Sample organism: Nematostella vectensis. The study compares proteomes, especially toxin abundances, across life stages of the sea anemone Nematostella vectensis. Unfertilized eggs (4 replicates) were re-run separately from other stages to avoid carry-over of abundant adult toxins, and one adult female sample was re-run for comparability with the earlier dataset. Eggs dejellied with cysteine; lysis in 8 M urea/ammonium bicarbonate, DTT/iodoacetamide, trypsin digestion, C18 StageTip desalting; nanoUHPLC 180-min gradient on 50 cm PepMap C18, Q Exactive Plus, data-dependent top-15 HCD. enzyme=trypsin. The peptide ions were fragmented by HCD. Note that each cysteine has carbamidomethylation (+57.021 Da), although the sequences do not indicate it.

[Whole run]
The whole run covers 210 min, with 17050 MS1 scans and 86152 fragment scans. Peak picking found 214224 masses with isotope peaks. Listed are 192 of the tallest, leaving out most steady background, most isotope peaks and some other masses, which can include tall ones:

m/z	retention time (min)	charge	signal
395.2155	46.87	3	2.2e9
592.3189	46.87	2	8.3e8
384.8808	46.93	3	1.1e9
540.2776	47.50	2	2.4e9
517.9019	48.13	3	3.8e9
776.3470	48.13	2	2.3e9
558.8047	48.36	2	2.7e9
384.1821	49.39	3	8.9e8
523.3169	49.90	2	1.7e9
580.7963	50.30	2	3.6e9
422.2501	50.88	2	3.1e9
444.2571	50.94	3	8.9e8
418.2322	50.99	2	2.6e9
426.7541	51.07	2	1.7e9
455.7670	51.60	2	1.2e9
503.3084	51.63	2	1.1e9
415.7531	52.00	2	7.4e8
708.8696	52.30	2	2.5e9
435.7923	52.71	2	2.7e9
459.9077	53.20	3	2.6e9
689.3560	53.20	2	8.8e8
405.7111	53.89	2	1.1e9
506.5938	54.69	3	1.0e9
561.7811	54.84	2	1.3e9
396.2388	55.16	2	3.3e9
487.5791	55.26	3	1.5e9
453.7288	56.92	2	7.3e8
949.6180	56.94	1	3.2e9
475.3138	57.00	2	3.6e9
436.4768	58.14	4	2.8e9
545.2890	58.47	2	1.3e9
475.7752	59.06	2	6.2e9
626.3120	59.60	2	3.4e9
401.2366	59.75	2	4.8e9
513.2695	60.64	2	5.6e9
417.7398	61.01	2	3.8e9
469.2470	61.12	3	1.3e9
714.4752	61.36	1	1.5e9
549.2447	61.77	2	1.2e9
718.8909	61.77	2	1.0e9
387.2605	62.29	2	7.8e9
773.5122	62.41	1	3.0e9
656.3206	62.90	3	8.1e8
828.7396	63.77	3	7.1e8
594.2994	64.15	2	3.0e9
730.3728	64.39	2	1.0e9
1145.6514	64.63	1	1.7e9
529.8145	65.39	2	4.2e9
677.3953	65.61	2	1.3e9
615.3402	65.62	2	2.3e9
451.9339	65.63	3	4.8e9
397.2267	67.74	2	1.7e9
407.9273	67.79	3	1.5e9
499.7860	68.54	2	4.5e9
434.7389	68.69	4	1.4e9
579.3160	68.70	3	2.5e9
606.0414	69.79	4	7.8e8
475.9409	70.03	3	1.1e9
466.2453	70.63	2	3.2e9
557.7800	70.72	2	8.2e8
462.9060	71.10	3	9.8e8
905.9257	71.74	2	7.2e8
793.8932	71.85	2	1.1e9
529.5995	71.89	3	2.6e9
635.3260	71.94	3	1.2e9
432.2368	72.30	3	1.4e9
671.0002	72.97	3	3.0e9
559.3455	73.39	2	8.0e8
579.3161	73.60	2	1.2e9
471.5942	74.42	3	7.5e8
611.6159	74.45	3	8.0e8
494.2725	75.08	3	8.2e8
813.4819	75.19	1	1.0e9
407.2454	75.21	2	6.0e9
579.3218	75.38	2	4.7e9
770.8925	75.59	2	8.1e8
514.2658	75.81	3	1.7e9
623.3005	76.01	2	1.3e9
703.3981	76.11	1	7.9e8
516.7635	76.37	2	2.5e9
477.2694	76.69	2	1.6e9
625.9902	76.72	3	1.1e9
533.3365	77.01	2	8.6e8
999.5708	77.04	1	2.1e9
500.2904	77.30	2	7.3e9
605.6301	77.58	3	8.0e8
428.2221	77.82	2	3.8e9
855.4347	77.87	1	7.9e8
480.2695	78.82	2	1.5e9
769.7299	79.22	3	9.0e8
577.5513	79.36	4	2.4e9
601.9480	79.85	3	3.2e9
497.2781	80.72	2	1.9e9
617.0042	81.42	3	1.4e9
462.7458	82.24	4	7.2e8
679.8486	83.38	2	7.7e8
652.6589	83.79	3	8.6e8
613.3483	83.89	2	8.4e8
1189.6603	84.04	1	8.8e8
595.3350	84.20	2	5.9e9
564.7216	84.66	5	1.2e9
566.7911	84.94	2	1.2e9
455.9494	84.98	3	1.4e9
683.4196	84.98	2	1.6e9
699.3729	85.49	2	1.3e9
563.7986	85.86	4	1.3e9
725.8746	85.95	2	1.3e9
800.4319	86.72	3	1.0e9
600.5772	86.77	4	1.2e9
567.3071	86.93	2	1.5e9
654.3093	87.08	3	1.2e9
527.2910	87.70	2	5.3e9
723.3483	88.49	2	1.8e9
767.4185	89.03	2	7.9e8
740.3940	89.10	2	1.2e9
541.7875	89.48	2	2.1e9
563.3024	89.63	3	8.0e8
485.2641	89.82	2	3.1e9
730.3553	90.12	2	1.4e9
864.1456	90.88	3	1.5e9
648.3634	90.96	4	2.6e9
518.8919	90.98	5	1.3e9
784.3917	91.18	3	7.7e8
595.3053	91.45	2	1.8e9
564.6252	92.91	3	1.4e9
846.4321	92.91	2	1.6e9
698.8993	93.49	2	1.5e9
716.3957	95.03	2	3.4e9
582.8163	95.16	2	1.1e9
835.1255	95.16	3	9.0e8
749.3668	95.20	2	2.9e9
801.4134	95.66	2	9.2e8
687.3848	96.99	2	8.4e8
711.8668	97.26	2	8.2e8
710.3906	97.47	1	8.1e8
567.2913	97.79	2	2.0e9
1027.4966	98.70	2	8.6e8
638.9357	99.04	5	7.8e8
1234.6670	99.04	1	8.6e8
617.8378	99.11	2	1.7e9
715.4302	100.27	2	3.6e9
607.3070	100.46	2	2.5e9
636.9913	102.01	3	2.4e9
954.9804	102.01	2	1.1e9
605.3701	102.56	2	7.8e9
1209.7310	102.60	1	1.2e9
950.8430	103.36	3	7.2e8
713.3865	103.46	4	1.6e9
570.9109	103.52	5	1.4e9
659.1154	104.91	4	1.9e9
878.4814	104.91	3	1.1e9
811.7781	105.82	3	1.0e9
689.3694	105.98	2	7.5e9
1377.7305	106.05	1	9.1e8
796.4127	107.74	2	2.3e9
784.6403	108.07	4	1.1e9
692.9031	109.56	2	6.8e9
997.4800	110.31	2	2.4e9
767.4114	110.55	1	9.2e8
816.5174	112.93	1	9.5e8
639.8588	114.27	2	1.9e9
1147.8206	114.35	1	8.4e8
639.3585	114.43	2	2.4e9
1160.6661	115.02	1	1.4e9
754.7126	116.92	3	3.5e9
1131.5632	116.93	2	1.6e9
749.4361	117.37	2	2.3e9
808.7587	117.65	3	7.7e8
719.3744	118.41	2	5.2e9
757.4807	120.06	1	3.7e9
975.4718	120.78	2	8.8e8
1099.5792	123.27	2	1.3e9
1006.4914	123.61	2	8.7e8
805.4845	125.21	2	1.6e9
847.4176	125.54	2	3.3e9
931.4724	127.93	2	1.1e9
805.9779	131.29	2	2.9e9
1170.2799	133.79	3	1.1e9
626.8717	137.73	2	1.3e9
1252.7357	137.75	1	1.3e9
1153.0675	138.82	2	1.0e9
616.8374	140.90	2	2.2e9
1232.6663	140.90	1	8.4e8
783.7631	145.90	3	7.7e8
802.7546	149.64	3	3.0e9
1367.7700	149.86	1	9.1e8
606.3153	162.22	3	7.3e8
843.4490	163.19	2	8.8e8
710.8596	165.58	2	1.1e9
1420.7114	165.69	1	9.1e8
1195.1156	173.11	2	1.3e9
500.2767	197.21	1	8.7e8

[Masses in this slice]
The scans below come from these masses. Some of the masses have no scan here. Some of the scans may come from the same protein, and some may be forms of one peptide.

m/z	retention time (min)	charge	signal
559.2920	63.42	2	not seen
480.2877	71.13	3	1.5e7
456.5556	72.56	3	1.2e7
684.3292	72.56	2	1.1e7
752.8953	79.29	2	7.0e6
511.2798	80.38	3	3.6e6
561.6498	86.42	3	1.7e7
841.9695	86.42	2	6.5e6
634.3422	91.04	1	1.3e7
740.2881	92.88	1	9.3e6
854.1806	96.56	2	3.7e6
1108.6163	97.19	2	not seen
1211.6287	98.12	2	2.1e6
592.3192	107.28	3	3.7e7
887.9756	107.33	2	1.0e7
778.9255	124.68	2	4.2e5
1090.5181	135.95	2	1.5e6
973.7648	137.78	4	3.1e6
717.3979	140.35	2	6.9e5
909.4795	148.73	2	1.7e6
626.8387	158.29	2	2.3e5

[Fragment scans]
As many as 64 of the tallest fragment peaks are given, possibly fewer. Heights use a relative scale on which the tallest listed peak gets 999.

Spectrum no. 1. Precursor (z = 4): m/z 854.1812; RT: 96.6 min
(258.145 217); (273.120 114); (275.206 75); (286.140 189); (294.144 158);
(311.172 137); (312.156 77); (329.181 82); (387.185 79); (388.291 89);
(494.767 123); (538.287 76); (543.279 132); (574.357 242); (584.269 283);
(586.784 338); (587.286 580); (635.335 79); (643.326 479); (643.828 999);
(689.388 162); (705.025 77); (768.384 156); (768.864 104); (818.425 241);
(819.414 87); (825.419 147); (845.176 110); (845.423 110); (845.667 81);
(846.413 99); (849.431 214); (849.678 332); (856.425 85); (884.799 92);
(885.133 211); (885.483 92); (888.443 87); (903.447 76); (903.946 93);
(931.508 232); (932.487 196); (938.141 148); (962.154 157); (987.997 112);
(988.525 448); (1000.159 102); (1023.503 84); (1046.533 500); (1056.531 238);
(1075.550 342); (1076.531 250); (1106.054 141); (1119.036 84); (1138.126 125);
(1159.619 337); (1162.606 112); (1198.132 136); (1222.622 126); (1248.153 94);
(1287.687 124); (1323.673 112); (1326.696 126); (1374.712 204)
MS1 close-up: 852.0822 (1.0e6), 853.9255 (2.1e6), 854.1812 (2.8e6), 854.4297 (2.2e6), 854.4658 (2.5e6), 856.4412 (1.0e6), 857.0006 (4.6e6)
Match: none found

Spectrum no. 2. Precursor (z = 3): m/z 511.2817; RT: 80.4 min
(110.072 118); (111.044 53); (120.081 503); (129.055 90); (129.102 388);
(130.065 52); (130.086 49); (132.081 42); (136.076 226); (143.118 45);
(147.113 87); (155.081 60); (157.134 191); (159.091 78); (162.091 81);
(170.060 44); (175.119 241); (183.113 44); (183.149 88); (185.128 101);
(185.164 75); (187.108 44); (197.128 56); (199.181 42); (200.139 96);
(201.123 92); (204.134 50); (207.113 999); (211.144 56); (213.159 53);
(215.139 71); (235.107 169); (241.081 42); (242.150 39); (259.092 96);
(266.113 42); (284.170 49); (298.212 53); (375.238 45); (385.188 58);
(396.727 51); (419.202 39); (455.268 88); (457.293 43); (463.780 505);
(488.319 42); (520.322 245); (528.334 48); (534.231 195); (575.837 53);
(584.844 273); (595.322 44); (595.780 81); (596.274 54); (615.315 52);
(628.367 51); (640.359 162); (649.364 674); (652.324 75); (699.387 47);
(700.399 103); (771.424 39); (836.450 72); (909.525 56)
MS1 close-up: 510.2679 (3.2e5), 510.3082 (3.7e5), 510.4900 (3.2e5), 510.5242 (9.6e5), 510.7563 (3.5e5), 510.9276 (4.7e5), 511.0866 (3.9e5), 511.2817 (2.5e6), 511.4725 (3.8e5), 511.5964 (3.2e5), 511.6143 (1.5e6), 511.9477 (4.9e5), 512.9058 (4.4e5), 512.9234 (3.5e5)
Match: SFEELPLSANLRR
Probability: 90%
Fragment ions:
120.081 → immonium F
175.119 → y1
183.113 → int. LS-H2O
183.149 → int. LP-CO
201.123 → int. LS
207.113 → a2
211.144 → int. LP
235.107 → b2
241.081 → int. EE-H2O
259.092 → int. EE
455.268 → y8-NH3++
463.780 → y8++
520.322 → y9++
575.837 → y10-H2O++
584.844 → y10++
640.359 → y11-H2O++
649.364 → y11++
699.387 → y6-NH3
909.525 → y8-NH3

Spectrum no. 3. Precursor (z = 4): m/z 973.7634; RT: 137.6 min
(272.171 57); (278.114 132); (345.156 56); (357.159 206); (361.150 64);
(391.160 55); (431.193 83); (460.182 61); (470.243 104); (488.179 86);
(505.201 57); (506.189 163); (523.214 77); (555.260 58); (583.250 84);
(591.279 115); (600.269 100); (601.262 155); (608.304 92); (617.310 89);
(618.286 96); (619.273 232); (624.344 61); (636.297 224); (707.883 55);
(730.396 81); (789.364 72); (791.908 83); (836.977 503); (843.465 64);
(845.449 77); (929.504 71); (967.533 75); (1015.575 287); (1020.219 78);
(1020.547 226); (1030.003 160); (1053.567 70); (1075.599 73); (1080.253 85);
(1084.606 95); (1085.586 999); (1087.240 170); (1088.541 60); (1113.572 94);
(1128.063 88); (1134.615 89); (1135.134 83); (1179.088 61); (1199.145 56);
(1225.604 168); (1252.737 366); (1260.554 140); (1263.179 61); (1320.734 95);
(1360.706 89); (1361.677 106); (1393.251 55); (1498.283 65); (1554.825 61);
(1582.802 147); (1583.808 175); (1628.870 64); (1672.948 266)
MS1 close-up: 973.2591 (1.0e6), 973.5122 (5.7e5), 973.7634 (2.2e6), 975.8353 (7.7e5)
Match: GSTYNIPVCIFLQETHPFIPPLVYVRPTSTMAIK isolated at M+2
Probability: 90%
Fragment ions:
278.114 → int. YN
357.159 → int. PVC
391.160 → b4-H2O
470.243 → int. IPVC
505.201 → b5-H2O
506.189 → b5-NH3
523.214 → b5
608.304 → a6
617.310 → int. PVCIF
618.286 → b6-H2O
619.273 → b6-NH3
636.297 → b6
730.396 → int. PVCIFL
836.977 → y15++
1015.575 → y18++
1020.219 → y26+++
1020.547 → y26+++ isotope
1075.599 → y19-NH3++
1085.586 → y28+++
1134.615 → y20++
1199.145 → y21++
1263.179 → y22++
1393.251 → y24++
1672.948 → y15

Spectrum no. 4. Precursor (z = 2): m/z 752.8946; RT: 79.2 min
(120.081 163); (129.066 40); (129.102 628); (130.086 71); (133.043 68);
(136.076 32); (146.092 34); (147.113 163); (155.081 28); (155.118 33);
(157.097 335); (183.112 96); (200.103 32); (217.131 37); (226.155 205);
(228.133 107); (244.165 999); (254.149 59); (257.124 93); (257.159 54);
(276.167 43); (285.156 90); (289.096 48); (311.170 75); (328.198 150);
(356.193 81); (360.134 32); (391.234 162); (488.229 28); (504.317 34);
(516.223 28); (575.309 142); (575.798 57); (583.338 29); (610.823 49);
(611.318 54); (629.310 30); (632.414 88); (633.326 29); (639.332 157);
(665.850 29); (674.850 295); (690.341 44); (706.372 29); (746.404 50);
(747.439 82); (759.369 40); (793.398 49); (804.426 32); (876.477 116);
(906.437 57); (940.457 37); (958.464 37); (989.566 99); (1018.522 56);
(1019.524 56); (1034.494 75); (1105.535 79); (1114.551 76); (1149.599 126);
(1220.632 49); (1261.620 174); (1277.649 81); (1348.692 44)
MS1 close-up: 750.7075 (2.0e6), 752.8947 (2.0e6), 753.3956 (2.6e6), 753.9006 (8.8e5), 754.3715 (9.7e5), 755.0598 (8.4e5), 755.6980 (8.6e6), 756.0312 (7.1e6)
Match: GVAGACLEDKLFPK
Probability: 99%
Fragment ions:
120.081 → immonium F
129.066 → int. AG
129.102 → a2
130.086 → y1-NH3
133.043 → immonium C(cam)
147.113 → y1
157.097 → b2
200.103 → int. AGA
226.155 → y2-H2O
228.133 → b3
244.165 → y2
257.159 → a4
285.156 → b4
289.096 → int. GAC
328.198 → a5
356.193 → b5
360.134 → int. AGAC
391.234 → y3
488.229 → a6
504.317 → y4
516.223 → b6
610.823 → y10++
629.310 → b7
632.414 → y5
639.332 → y11++
665.850 → y12-H2O++
674.850 → y12++
747.439 → y6
876.477 → y7
989.566 → y8
1114.551 → b11
1149.599 → y9
1220.632 → y10
1261.620 → b12
1277.649 → y11
1348.692 → y12

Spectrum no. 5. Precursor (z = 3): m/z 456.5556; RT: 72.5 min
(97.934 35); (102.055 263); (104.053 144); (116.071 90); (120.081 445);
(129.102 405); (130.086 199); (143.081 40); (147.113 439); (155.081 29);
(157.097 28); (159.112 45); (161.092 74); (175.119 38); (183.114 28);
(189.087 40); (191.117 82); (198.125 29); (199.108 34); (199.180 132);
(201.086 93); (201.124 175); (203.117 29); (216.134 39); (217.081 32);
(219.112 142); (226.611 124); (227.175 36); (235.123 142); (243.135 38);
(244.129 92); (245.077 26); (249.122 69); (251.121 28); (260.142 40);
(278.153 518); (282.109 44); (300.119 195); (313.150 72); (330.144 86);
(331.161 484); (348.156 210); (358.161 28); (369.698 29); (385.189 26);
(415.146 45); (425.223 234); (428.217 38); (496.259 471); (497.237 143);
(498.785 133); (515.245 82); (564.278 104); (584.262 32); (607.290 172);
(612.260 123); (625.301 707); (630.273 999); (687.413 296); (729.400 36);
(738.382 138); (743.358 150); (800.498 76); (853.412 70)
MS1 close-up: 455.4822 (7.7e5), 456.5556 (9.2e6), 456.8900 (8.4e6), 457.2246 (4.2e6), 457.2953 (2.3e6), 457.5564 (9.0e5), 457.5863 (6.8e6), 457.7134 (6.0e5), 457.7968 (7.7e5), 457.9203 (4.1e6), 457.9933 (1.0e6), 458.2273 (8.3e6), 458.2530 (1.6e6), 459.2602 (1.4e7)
Match: KSDPSDIEAFMK
Probability: 99%
Fragment ions:
102.055 → immonium E
104.053 → immonium M
120.081 → immonium F
129.102 → y1-H2O
130.086 → y1-NH3
147.113 → y1
191.117 → int. AF-CO
198.125 → b2-H2O
199.108 → b2-NH3
201.086 → int. EA
216.134 → b2
219.112 → int. AF
243.135 → int. IE
249.122 → b5-H2O++
260.142 → y2-H2O
278.153 → y2
282.109 → int. SDP-H2O
300.119 → int. SDP
330.144 → int. EAF-H2O
331.161 → b3
348.156 → int. EAF
358.161 → int. DIE
369.698 → y6++
415.146 → int. DPSD
425.223 → y3
428.217 → b4
496.259 → y4
497.237 → b5-H2O
515.245 → b5
607.290 → y5-H2O
612.260 → b6-H2O
625.301 → y5
630.273 → b6
738.382 → y6
743.358 → b7
853.412 → y7

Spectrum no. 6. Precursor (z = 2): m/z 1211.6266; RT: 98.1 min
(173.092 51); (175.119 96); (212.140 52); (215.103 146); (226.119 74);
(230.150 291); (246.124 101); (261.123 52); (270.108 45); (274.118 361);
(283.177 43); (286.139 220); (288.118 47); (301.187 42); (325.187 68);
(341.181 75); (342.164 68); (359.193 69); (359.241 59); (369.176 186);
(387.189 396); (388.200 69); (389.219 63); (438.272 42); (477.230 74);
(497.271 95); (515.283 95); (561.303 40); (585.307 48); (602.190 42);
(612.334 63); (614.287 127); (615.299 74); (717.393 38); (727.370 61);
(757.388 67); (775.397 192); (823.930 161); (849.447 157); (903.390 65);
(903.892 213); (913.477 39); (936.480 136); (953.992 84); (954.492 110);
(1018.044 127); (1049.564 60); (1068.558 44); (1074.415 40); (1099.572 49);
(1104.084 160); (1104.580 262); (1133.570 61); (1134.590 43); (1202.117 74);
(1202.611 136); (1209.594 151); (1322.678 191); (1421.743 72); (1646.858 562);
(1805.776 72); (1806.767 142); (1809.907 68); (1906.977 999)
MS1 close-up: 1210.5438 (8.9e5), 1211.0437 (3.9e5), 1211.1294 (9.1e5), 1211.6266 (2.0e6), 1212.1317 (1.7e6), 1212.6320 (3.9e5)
Match: VDATKPYPQVICLSPTYELAR isolated at M+1
Probability: 99%
Fragment ions:
173.092 → int. AT
175.119 → y1
212.140 → int. TK-H2O
215.103 → b2
226.119 → int. PQ
230.150 → int. TK
261.123 → int. PY
270.108 → int. DAT-H2O
283.177 → int. ATK-H2O
286.139 → b3
288.118 → int. DAT
301.187 → int. ATK
325.187 → int. PQV
359.193 → a4
359.241 → y3
369.176 → b4-H2O
387.189 → b4
389.219 → int. KPY
438.272 → int. PQVI
497.271 → b5-H2O
515.283 → b5
585.307 → int. PYPQV
612.334 → b6
757.388 → b7-H2O
775.397 → b7
823.930 → y14++
849.447 → y7
936.480 → y8
953.992 → y16++
954.492 → y16++ isotope
1018.044 → y17++
1049.564 → y9
1068.558 → y18++
1099.572 → b10
1104.084 → y19++
1104.580 → y19++ isotope
1202.117 → parent-H2O++
1202.611 → parent-NH3++
1209.594 → y10
1322.678 → y11
1421.743 → y12
1646.858 → y14
1809.907 → y15
1906.977 → y16

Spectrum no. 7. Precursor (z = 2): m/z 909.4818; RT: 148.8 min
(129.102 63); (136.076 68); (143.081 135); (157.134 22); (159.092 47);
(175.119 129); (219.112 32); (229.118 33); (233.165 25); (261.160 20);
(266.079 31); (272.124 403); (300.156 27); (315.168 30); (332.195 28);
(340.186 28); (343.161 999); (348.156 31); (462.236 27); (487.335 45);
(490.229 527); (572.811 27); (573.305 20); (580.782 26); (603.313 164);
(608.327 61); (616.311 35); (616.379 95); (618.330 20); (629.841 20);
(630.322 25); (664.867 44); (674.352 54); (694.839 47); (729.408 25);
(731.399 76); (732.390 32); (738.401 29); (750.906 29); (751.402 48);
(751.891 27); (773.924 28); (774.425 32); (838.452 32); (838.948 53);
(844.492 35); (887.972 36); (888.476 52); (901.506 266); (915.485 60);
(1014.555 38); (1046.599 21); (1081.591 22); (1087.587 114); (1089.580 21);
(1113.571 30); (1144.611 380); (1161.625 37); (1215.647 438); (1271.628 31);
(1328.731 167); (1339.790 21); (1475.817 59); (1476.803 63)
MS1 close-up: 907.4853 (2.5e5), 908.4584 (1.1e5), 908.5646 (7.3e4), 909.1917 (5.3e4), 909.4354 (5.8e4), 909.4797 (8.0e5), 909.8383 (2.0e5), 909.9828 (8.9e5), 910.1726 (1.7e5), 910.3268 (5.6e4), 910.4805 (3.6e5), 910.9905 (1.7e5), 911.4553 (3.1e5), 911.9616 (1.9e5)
Match: (carb)-VEAFIAGWGLDEALKR
Probability: 90%
Fragment ions:
143.081 → b1
159.092 → immonium W
175.119 → y1
219.112 → int. AF
229.118 → int. LD
233.165 → int. FI-CO
261.160 → int. FI
272.124 → b2
315.168 → a3
332.195 → int. AFI
343.161 → b3
348.156 → int. EAF
462.236 → a4
487.335 → y4
490.229 → b4
572.811 → y10++
603.313 → b5
608.327 → y11++
616.379 → y5
664.867 → y12++
674.352 → b6
731.399 → y6
738.401 → y13++
773.924 → y14++
774.425 → y14++ isotope
838.452 → y15++
838.948 → y15++ isotope
844.492 → y7
901.506 → y8
1087.587 → y9
1144.611 → y10
1215.647 → y11
1328.731 → y12

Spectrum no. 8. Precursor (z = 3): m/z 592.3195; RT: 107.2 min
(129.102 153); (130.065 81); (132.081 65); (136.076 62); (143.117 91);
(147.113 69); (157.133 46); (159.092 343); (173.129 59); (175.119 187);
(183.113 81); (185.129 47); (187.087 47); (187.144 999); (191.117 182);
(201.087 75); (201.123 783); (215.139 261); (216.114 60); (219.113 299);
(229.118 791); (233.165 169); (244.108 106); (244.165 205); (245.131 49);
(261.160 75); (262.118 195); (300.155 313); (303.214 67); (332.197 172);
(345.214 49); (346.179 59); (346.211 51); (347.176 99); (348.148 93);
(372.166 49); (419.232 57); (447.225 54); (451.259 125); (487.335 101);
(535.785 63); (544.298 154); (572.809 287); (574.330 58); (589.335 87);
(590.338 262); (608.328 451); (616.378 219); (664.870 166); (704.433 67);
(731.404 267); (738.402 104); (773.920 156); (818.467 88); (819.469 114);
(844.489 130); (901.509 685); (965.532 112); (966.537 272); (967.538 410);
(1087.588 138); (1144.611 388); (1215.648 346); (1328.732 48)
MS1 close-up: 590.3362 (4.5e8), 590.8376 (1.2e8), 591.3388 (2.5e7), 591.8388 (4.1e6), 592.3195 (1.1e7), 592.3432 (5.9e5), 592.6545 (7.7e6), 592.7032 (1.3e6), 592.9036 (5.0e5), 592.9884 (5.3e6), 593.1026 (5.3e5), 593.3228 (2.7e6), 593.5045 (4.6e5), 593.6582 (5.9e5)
Compared with scan 7, the neutral mass is about 43.01 Da lighter. Recurring here: that scan's y10, y10++, y11, y11++, y12, y12++, y13++ and y14++. Moved by the same mass: that scan's b2 to 229.118, b3 to 300.155, b4 to 447.225.
Match: VEAFIAGWGLDEALKR
Probability: 99%
Fragment ions:
157.133 → int. IA-CO
159.092 → immonium W
175.119 → y1
185.129 → int. IA
191.117 → int. AF-CO
201.087 → int. EA
201.123 → a2
216.114 → int. GW-CO
219.113 → int. AF
229.118 → b2
233.165 → int. FI-CO
244.108 → int. GW
261.160 → int. FI
300.155 → b3
303.214 → y2
332.197 → int. AFI
372.166 → int. AGWG
419.232 → a4
447.225 → b4
451.259 → y8++
487.335 → y4
535.785 → y9-NH3++
544.298 → y9++
572.809 → y10++
608.328 → y11++
616.378 → y5
664.870 → y12++
731.404 → y6
738.402 → y13++
773.920 → y14++
844.489 → y7
901.509 → y8
1087.588 → y9
1144.611 → y10
1215.648 → y11
1328.732 → y12

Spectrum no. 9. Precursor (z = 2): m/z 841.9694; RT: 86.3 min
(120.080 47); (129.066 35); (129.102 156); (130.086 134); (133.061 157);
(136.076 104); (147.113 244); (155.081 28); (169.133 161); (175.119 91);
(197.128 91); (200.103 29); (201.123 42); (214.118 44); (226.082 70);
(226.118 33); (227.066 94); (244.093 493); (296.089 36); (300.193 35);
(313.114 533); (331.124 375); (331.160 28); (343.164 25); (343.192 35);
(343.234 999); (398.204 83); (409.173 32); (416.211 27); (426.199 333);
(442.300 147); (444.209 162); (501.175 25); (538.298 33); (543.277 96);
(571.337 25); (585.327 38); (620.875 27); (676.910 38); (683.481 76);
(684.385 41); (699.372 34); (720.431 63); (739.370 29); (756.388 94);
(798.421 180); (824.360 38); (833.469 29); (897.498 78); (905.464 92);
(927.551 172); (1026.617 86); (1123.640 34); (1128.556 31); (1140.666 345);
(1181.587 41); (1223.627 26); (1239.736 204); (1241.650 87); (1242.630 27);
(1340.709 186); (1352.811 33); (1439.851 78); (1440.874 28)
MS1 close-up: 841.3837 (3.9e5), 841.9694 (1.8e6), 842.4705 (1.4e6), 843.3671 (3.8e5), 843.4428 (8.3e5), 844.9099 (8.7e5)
Match: DQSLVNVEDKIVPVK
Probability: 99%
Fragment ions:
129.102 → y1-H2O
130.086 → y1-NH3
147.113 → y1
169.133 → int. VP-CO
197.128 → int. VP
201.123 → int. SL
214.118 → int. VN
226.082 → b2-H2O
227.066 → b2-NH3
244.093 → b2
300.193 → int. SLV
313.114 → b3-H2O
331.124 → b3
343.234 → y3
416.211 → a4
426.199 → b4-H2O
442.300 → y4
444.209 → b4
543.277 → b5
676.910 → y12++
683.481 → y6
720.431 → y13++
739.370 → b7-NH3
756.388 → b7
927.551 → y8
1026.617 → y9
1123.640 → y10-NH3
1128.556 → b10
1140.666 → y10
1223.627 → b11-H2O
1239.736 → y11
1241.650 → b11
1340.709 → b12
1352.811 → y12
1439.851 → y13

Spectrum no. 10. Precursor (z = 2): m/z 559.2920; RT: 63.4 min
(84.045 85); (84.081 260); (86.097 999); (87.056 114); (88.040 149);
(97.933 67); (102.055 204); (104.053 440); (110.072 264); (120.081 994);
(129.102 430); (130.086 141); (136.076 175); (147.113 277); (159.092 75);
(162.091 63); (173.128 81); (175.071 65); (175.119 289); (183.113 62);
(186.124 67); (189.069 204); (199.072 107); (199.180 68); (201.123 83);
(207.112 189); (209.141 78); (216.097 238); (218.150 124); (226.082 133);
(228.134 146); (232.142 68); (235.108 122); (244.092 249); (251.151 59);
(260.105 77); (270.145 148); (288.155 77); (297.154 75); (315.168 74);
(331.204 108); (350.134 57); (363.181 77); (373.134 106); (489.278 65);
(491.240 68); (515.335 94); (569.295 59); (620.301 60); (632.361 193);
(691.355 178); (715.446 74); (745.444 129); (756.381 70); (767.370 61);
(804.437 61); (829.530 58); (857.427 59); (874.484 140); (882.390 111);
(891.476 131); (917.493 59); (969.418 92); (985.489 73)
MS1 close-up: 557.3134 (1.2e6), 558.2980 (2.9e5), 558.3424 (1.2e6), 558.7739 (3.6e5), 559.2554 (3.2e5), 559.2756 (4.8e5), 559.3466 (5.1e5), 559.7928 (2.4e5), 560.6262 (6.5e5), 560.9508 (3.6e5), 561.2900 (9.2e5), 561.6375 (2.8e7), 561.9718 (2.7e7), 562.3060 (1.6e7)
Match: NEEISDVIAK
Probability: 99%
Fragment ions:
84.045 → immonium E-H2O
84.081 → immonium K-NH3
86.097 → immonium L/I
87.056 → a1
88.040 → immonium D
102.055 → immonium E
129.102 → y1-H2O
130.086 → y1-NH3
147.113 → y1
201.123 → y2-NH3
216.097 → a2
218.150 → y2
226.082 → b2-H2O
244.092 → b2
373.134 → b3
632.361 → y6
745.444 → y7
874.484 → y8

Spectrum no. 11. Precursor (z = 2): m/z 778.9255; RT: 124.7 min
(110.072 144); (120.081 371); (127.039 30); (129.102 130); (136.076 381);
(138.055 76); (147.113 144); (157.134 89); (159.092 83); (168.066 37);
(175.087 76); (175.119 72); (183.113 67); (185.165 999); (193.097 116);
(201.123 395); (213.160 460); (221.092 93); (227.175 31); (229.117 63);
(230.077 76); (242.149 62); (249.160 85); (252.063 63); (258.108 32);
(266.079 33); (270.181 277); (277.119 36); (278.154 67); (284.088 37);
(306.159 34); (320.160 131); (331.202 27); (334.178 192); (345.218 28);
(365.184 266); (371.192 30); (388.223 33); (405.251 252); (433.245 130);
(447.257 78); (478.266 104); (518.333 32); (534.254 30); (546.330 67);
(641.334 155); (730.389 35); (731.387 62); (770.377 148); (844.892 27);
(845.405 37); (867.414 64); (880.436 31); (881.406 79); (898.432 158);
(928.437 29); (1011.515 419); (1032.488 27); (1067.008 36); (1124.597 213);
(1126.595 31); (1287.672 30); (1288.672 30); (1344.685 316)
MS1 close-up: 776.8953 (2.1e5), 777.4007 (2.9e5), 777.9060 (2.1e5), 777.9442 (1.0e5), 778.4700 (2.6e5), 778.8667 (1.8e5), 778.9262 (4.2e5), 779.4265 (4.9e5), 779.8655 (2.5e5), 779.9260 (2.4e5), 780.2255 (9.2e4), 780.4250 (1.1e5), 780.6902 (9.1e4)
Match: LVGYILQEYLSMK
Probability: 99%
Fragment ions:
129.102 → y1-H2O
136.076 → immonium Y
147.113 → y1
183.113 → int. LS-H2O
185.165 → a2
193.097 → int. GY-CO
201.123 → int. LS
213.160 → b2
221.092 → int. GY
227.175 → int. IL
242.149 → int. LQ
258.108 → int. QE
270.181 → b3
278.154 → y2
320.160 → int. VGY
334.178 → int. GYI
365.184 → y3
371.192 → int. LQE
405.251 → a4
433.245 → b4
447.257 → int. GYIL
478.266 → y4
518.333 → a5
534.254 → int. LQEY
546.330 → b5
641.334 → y5
770.377 → y6
880.436 → y7-H2O
881.406 → y7-NH3
898.432 → y7
1011.515 → y8
1124.597 → y9
1287.672 → y10
1288.672 → y10 isotope
1344.685 → y11

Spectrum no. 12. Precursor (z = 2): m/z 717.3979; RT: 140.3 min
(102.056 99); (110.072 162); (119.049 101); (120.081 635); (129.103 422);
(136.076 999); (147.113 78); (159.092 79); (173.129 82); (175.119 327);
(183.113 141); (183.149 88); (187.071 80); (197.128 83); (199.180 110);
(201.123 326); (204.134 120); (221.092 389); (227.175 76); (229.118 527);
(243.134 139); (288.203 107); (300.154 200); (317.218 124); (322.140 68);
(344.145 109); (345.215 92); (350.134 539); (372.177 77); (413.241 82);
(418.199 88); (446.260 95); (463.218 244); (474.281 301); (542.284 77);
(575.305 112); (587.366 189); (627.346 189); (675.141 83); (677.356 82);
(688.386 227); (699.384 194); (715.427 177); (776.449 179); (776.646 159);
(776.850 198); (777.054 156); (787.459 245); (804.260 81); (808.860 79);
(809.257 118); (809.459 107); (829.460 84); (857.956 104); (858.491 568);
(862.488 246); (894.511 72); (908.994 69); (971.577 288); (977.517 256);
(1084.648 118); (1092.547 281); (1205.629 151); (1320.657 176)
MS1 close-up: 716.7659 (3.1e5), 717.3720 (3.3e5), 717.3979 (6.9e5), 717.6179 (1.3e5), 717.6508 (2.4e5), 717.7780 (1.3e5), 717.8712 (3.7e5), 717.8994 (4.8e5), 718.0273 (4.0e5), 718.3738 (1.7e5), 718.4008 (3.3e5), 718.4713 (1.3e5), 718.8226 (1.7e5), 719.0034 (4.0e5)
Match: YGELLAVIEELGK
Probability: 99%
Fragment ions:
102.056 → immonium E
129.103 → y1-H2O
136.076 → immonium Y
147.113 → y1
204.134 → y2
221.092 → b2
300.154 → int. GEL
317.218 → y3
322.140 → a3
350.134 → b3
372.177 → int. IEE
413.241 → int. GELL
446.260 → y4
463.218 → b4
575.305 → y5
688.386 → y6
787.459 → y7
858.491 → y8
971.577 → y9

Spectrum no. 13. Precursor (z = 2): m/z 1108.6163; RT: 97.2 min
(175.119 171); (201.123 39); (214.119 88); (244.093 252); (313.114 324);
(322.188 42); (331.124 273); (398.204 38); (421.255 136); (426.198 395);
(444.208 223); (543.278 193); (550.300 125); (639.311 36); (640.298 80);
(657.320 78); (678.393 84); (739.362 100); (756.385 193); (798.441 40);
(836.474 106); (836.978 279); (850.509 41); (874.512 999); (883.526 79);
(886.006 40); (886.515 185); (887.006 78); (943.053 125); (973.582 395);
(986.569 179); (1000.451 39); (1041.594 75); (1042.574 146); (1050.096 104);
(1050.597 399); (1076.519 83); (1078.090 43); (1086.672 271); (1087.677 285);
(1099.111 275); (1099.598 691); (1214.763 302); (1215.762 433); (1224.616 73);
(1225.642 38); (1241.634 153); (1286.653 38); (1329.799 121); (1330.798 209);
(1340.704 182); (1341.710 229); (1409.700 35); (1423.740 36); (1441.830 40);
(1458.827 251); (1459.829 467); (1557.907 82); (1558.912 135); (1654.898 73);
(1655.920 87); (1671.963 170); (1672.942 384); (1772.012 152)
Match: DQSLVNVEDKIVPVKEVFR isolated at M+2
Probability: 99%
Fragment ions:
175.119 → y1
201.123 → int. SL
214.119 → int. VN
244.093 → b2
313.114 → b3-H2O
322.188 → y2
331.124 → b3
421.255 → y3
426.198 → b4-H2O
444.208 → b4
543.278 → b5
550.300 → y4
639.311 → b6-H2O
640.298 → b6-NH3
657.320 → b6
678.393 → y5
739.362 → b7-NH3
756.385 → b7
836.474 → y14++
836.978 → y14++ isotope
874.512 → y7
886.006 → y15++
973.582 → y8
1000.451 → b9
1050.096 → y18++
1050.597 → y18++ isotope
1086.672 → y9
1087.677 → y9 isotope
1214.763 → y10
1215.762 → y10 isotope
1224.616 → b11-NH3
1241.634 → b11
1329.799 → y11
1330.798 → y11 isotope
1340.704 → b12
1341.710 → b12 isotope
1458.827 → y12
1459.829 → y12 isotope
1557.907 → y13
1558.912 → y13 isotope

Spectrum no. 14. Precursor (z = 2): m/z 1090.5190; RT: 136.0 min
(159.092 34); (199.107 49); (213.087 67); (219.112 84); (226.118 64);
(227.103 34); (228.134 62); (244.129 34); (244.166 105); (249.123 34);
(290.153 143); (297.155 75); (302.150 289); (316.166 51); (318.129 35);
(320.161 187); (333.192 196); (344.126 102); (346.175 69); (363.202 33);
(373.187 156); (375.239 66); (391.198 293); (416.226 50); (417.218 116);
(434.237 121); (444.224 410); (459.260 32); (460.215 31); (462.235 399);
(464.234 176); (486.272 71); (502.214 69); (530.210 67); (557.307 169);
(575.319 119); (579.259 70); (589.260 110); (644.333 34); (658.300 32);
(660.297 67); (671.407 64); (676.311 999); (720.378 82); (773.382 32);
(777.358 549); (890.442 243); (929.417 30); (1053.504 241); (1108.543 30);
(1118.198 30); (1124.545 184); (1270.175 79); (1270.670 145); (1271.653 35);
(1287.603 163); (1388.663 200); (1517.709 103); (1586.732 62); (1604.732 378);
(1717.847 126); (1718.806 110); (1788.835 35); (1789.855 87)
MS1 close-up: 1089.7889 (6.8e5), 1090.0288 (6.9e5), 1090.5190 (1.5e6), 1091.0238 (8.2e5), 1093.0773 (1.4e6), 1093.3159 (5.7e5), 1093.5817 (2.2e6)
Match: ATFAAISETYAYLTPDMWK isolated at M+1
Probability: 90%
Fragment ions:
159.092 → immonium W
199.107 → int. TP
213.087 → int. PD
219.112 → int. FA
249.123 → int. TF
302.150 → b3-H2O
316.166 → y2-NH3
318.129 → int. MW
320.161 → b3
333.192 → y2
344.126 → int. PDM
363.202 → a4
373.187 → b4-H2O
391.198 → b4
434.237 → a5
444.224 → b5-H2O
462.235 → b5
464.234 → y3
530.210 → int. PDMW
557.307 → b6-H2O
575.319 → b6
579.259 → y4
644.333 → b7-H2O
658.300 → y5-H2O
676.311 → y5
773.382 → b8-H2O
777.358 → y6
890.442 → y7
1053.504 → y8
1108.543 → b11-H2O
1124.545 → y9
1287.603 → y10
1388.663 → y11
1517.709 → y12
1586.732 → y13-H2O
1604.732 → y13
1788.835 → y15

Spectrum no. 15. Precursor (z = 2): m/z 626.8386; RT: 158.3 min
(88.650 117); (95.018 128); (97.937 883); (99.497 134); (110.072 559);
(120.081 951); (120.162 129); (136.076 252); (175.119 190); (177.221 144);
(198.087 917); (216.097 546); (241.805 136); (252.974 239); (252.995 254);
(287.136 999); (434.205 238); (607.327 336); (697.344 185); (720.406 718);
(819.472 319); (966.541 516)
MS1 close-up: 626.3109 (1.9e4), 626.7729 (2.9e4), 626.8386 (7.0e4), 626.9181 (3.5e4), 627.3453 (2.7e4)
Match: (carb)-TAAFVLTMLSR
Probability: 90%
Fragment ions:
120.081 → immonium F
175.119 → y1
198.087 → b2-H2O
216.097 → b2
287.136 → b3
434.205 → b4
607.327 → y5
720.406 → y6
819.472 → y7
966.541 → y8

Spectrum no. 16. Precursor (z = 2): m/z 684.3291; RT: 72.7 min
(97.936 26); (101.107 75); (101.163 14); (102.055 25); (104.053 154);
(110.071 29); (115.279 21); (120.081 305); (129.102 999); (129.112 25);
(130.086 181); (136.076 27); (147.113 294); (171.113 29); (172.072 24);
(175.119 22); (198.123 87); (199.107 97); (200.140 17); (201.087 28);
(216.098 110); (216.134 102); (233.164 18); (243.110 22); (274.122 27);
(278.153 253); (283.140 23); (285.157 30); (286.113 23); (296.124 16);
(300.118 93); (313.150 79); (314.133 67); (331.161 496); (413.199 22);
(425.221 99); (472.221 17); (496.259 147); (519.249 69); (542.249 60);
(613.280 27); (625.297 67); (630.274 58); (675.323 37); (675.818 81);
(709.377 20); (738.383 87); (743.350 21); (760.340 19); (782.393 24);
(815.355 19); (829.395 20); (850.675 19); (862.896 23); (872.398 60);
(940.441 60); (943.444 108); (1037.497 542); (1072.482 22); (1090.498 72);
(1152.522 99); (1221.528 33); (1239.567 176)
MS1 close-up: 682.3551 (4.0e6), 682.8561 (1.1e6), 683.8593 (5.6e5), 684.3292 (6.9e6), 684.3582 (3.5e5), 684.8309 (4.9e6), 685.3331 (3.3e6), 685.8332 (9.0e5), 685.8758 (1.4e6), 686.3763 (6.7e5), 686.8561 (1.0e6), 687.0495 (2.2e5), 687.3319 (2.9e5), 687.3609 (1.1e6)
The same neutral mass as scan 5, in a different charge state and at about the same time. Shared peaks include scan 5's b6, b7, y1, y2, y3, y4, y5 and y6.
Match: KSDPSDIEAFMK
Probability: 99%
Fragment ions:
101.107 → a1
102.055 → immonium E
104.053 → immonium M
120.081 → immonium F
129.102 → y1-H2O
130.086 → y1-NH3
147.113 → y1
198.123 → b2-H2O
199.107 → b2-NH3
201.087 → int. EA
216.134 → b2
278.153 → y2
300.118 → int. SDP
313.150 → b3-H2O
314.133 → b3-NH3
331.161 → b3
413.199 → int. PSDI
425.221 → y3
472.221 → b9++
496.259 → y4
519.249 → y9++
613.280 → int. PSDIEA
625.297 → y5
630.274 → b6
675.323 → parent-H2O++
675.818 → parent-NH3++
738.383 → y6
743.350 → b7
872.398 → b8
940.441 → y8
943.444 → b9
1037.497 → y9
1072.482 → b10-H2O
1090.498 → b10
1152.522 → y10
1221.528 → b11
1239.567 → y11

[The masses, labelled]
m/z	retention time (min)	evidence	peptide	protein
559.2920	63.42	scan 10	NEEISDVIAK	Tumor susceptibility gene 101 protein (A7SAT5)
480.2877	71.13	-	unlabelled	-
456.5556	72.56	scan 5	KSDPSDIEAFMK	phosphoenolpyruvate mutase (A7SG07)
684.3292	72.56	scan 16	KSDPSDIEAFMK	phosphoenolpyruvate mutase (A7SG07)
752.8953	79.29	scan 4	GVAGACLEDKLFPK	phosphoenolpyruvate mutase (A7SG07)
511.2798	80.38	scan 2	SFEELPLSANLRR	RNA helicase (A7RPJ2)
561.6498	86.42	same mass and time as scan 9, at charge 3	DQSLVNVEDKIVPVK	phosphoenolpyruvate mutase (A7SG07)
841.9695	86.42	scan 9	DQSLVNVEDKIVPVK	phosphoenolpyruvate mutase (A7SG07)
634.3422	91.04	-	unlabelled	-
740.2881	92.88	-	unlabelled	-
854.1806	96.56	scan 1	unlabelled	-
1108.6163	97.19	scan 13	DQSLVNVEDKIVPVKEVFR isolated at M+2	phosphoenolpyruvate mutase (A7SG07)
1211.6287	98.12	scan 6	VDATKPYPQVICLSPTYELAR isolated at M+1	RNA helicase (A7RPJ2)
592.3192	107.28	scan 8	VEAFIAGWGLDEALKR	phosphoenolpyruvate mutase (A7SG07)
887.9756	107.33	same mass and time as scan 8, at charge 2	VEAFIAGWGLDEALKR	phosphoenolpyruvate mutase (A7SG07)
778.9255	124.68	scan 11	LVGYILQEYLSMK	Peroxisomal membrane protein 11A (A7RSH0)
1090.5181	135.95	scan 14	ATFAAISETYAYLTPDMWK isolated at M+1	Small ribosomal subunit protein uS5 (A7RJJ7)
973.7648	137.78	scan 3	GSTYNIPVCIFLQETHPFIPPLVYVRPTSTMAIK isolated at M+2	Tumor susceptibility gene 101 protein (A7SAT5)
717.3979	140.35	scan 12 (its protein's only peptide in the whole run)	YGELLAVIEELGK	Cyclin-dependent kinase 2-associated protein (A7RLV5) (rests on one peptide)
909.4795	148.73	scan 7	(carb)-VEAFIAGWGLDEALKR	phosphoenolpyruvate mutase (A7SG07)
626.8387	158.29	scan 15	(carb)-TAAFVLTMLSR	RNA helicase (A7RPJ2)

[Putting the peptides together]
- Scans 2, 6 and 15: 3 peptides of RNA helicase (NEMVEDRAFT_v1g89179, A7RPJ2). These scans cover residues 47-59 and 99-130 of its 433 residues.
- Scans 3 and 10: 2 peptides of Tumor susceptibility gene 101 protein (NEMVEDRAFT_v1g244032, A7SAT5). These scans cover residues 64-97 and 334-343 of its 431 residues.
- Scans 4, 5, 7, 8, 9, 13 and 16: 5 peptides of phosphoenolpyruvate mutase (NEMVEDRAFT_v1g189422, A7SG07). These scans cover residues 94-107, 147-162, 180-191 and 246-264 of its 282 residues.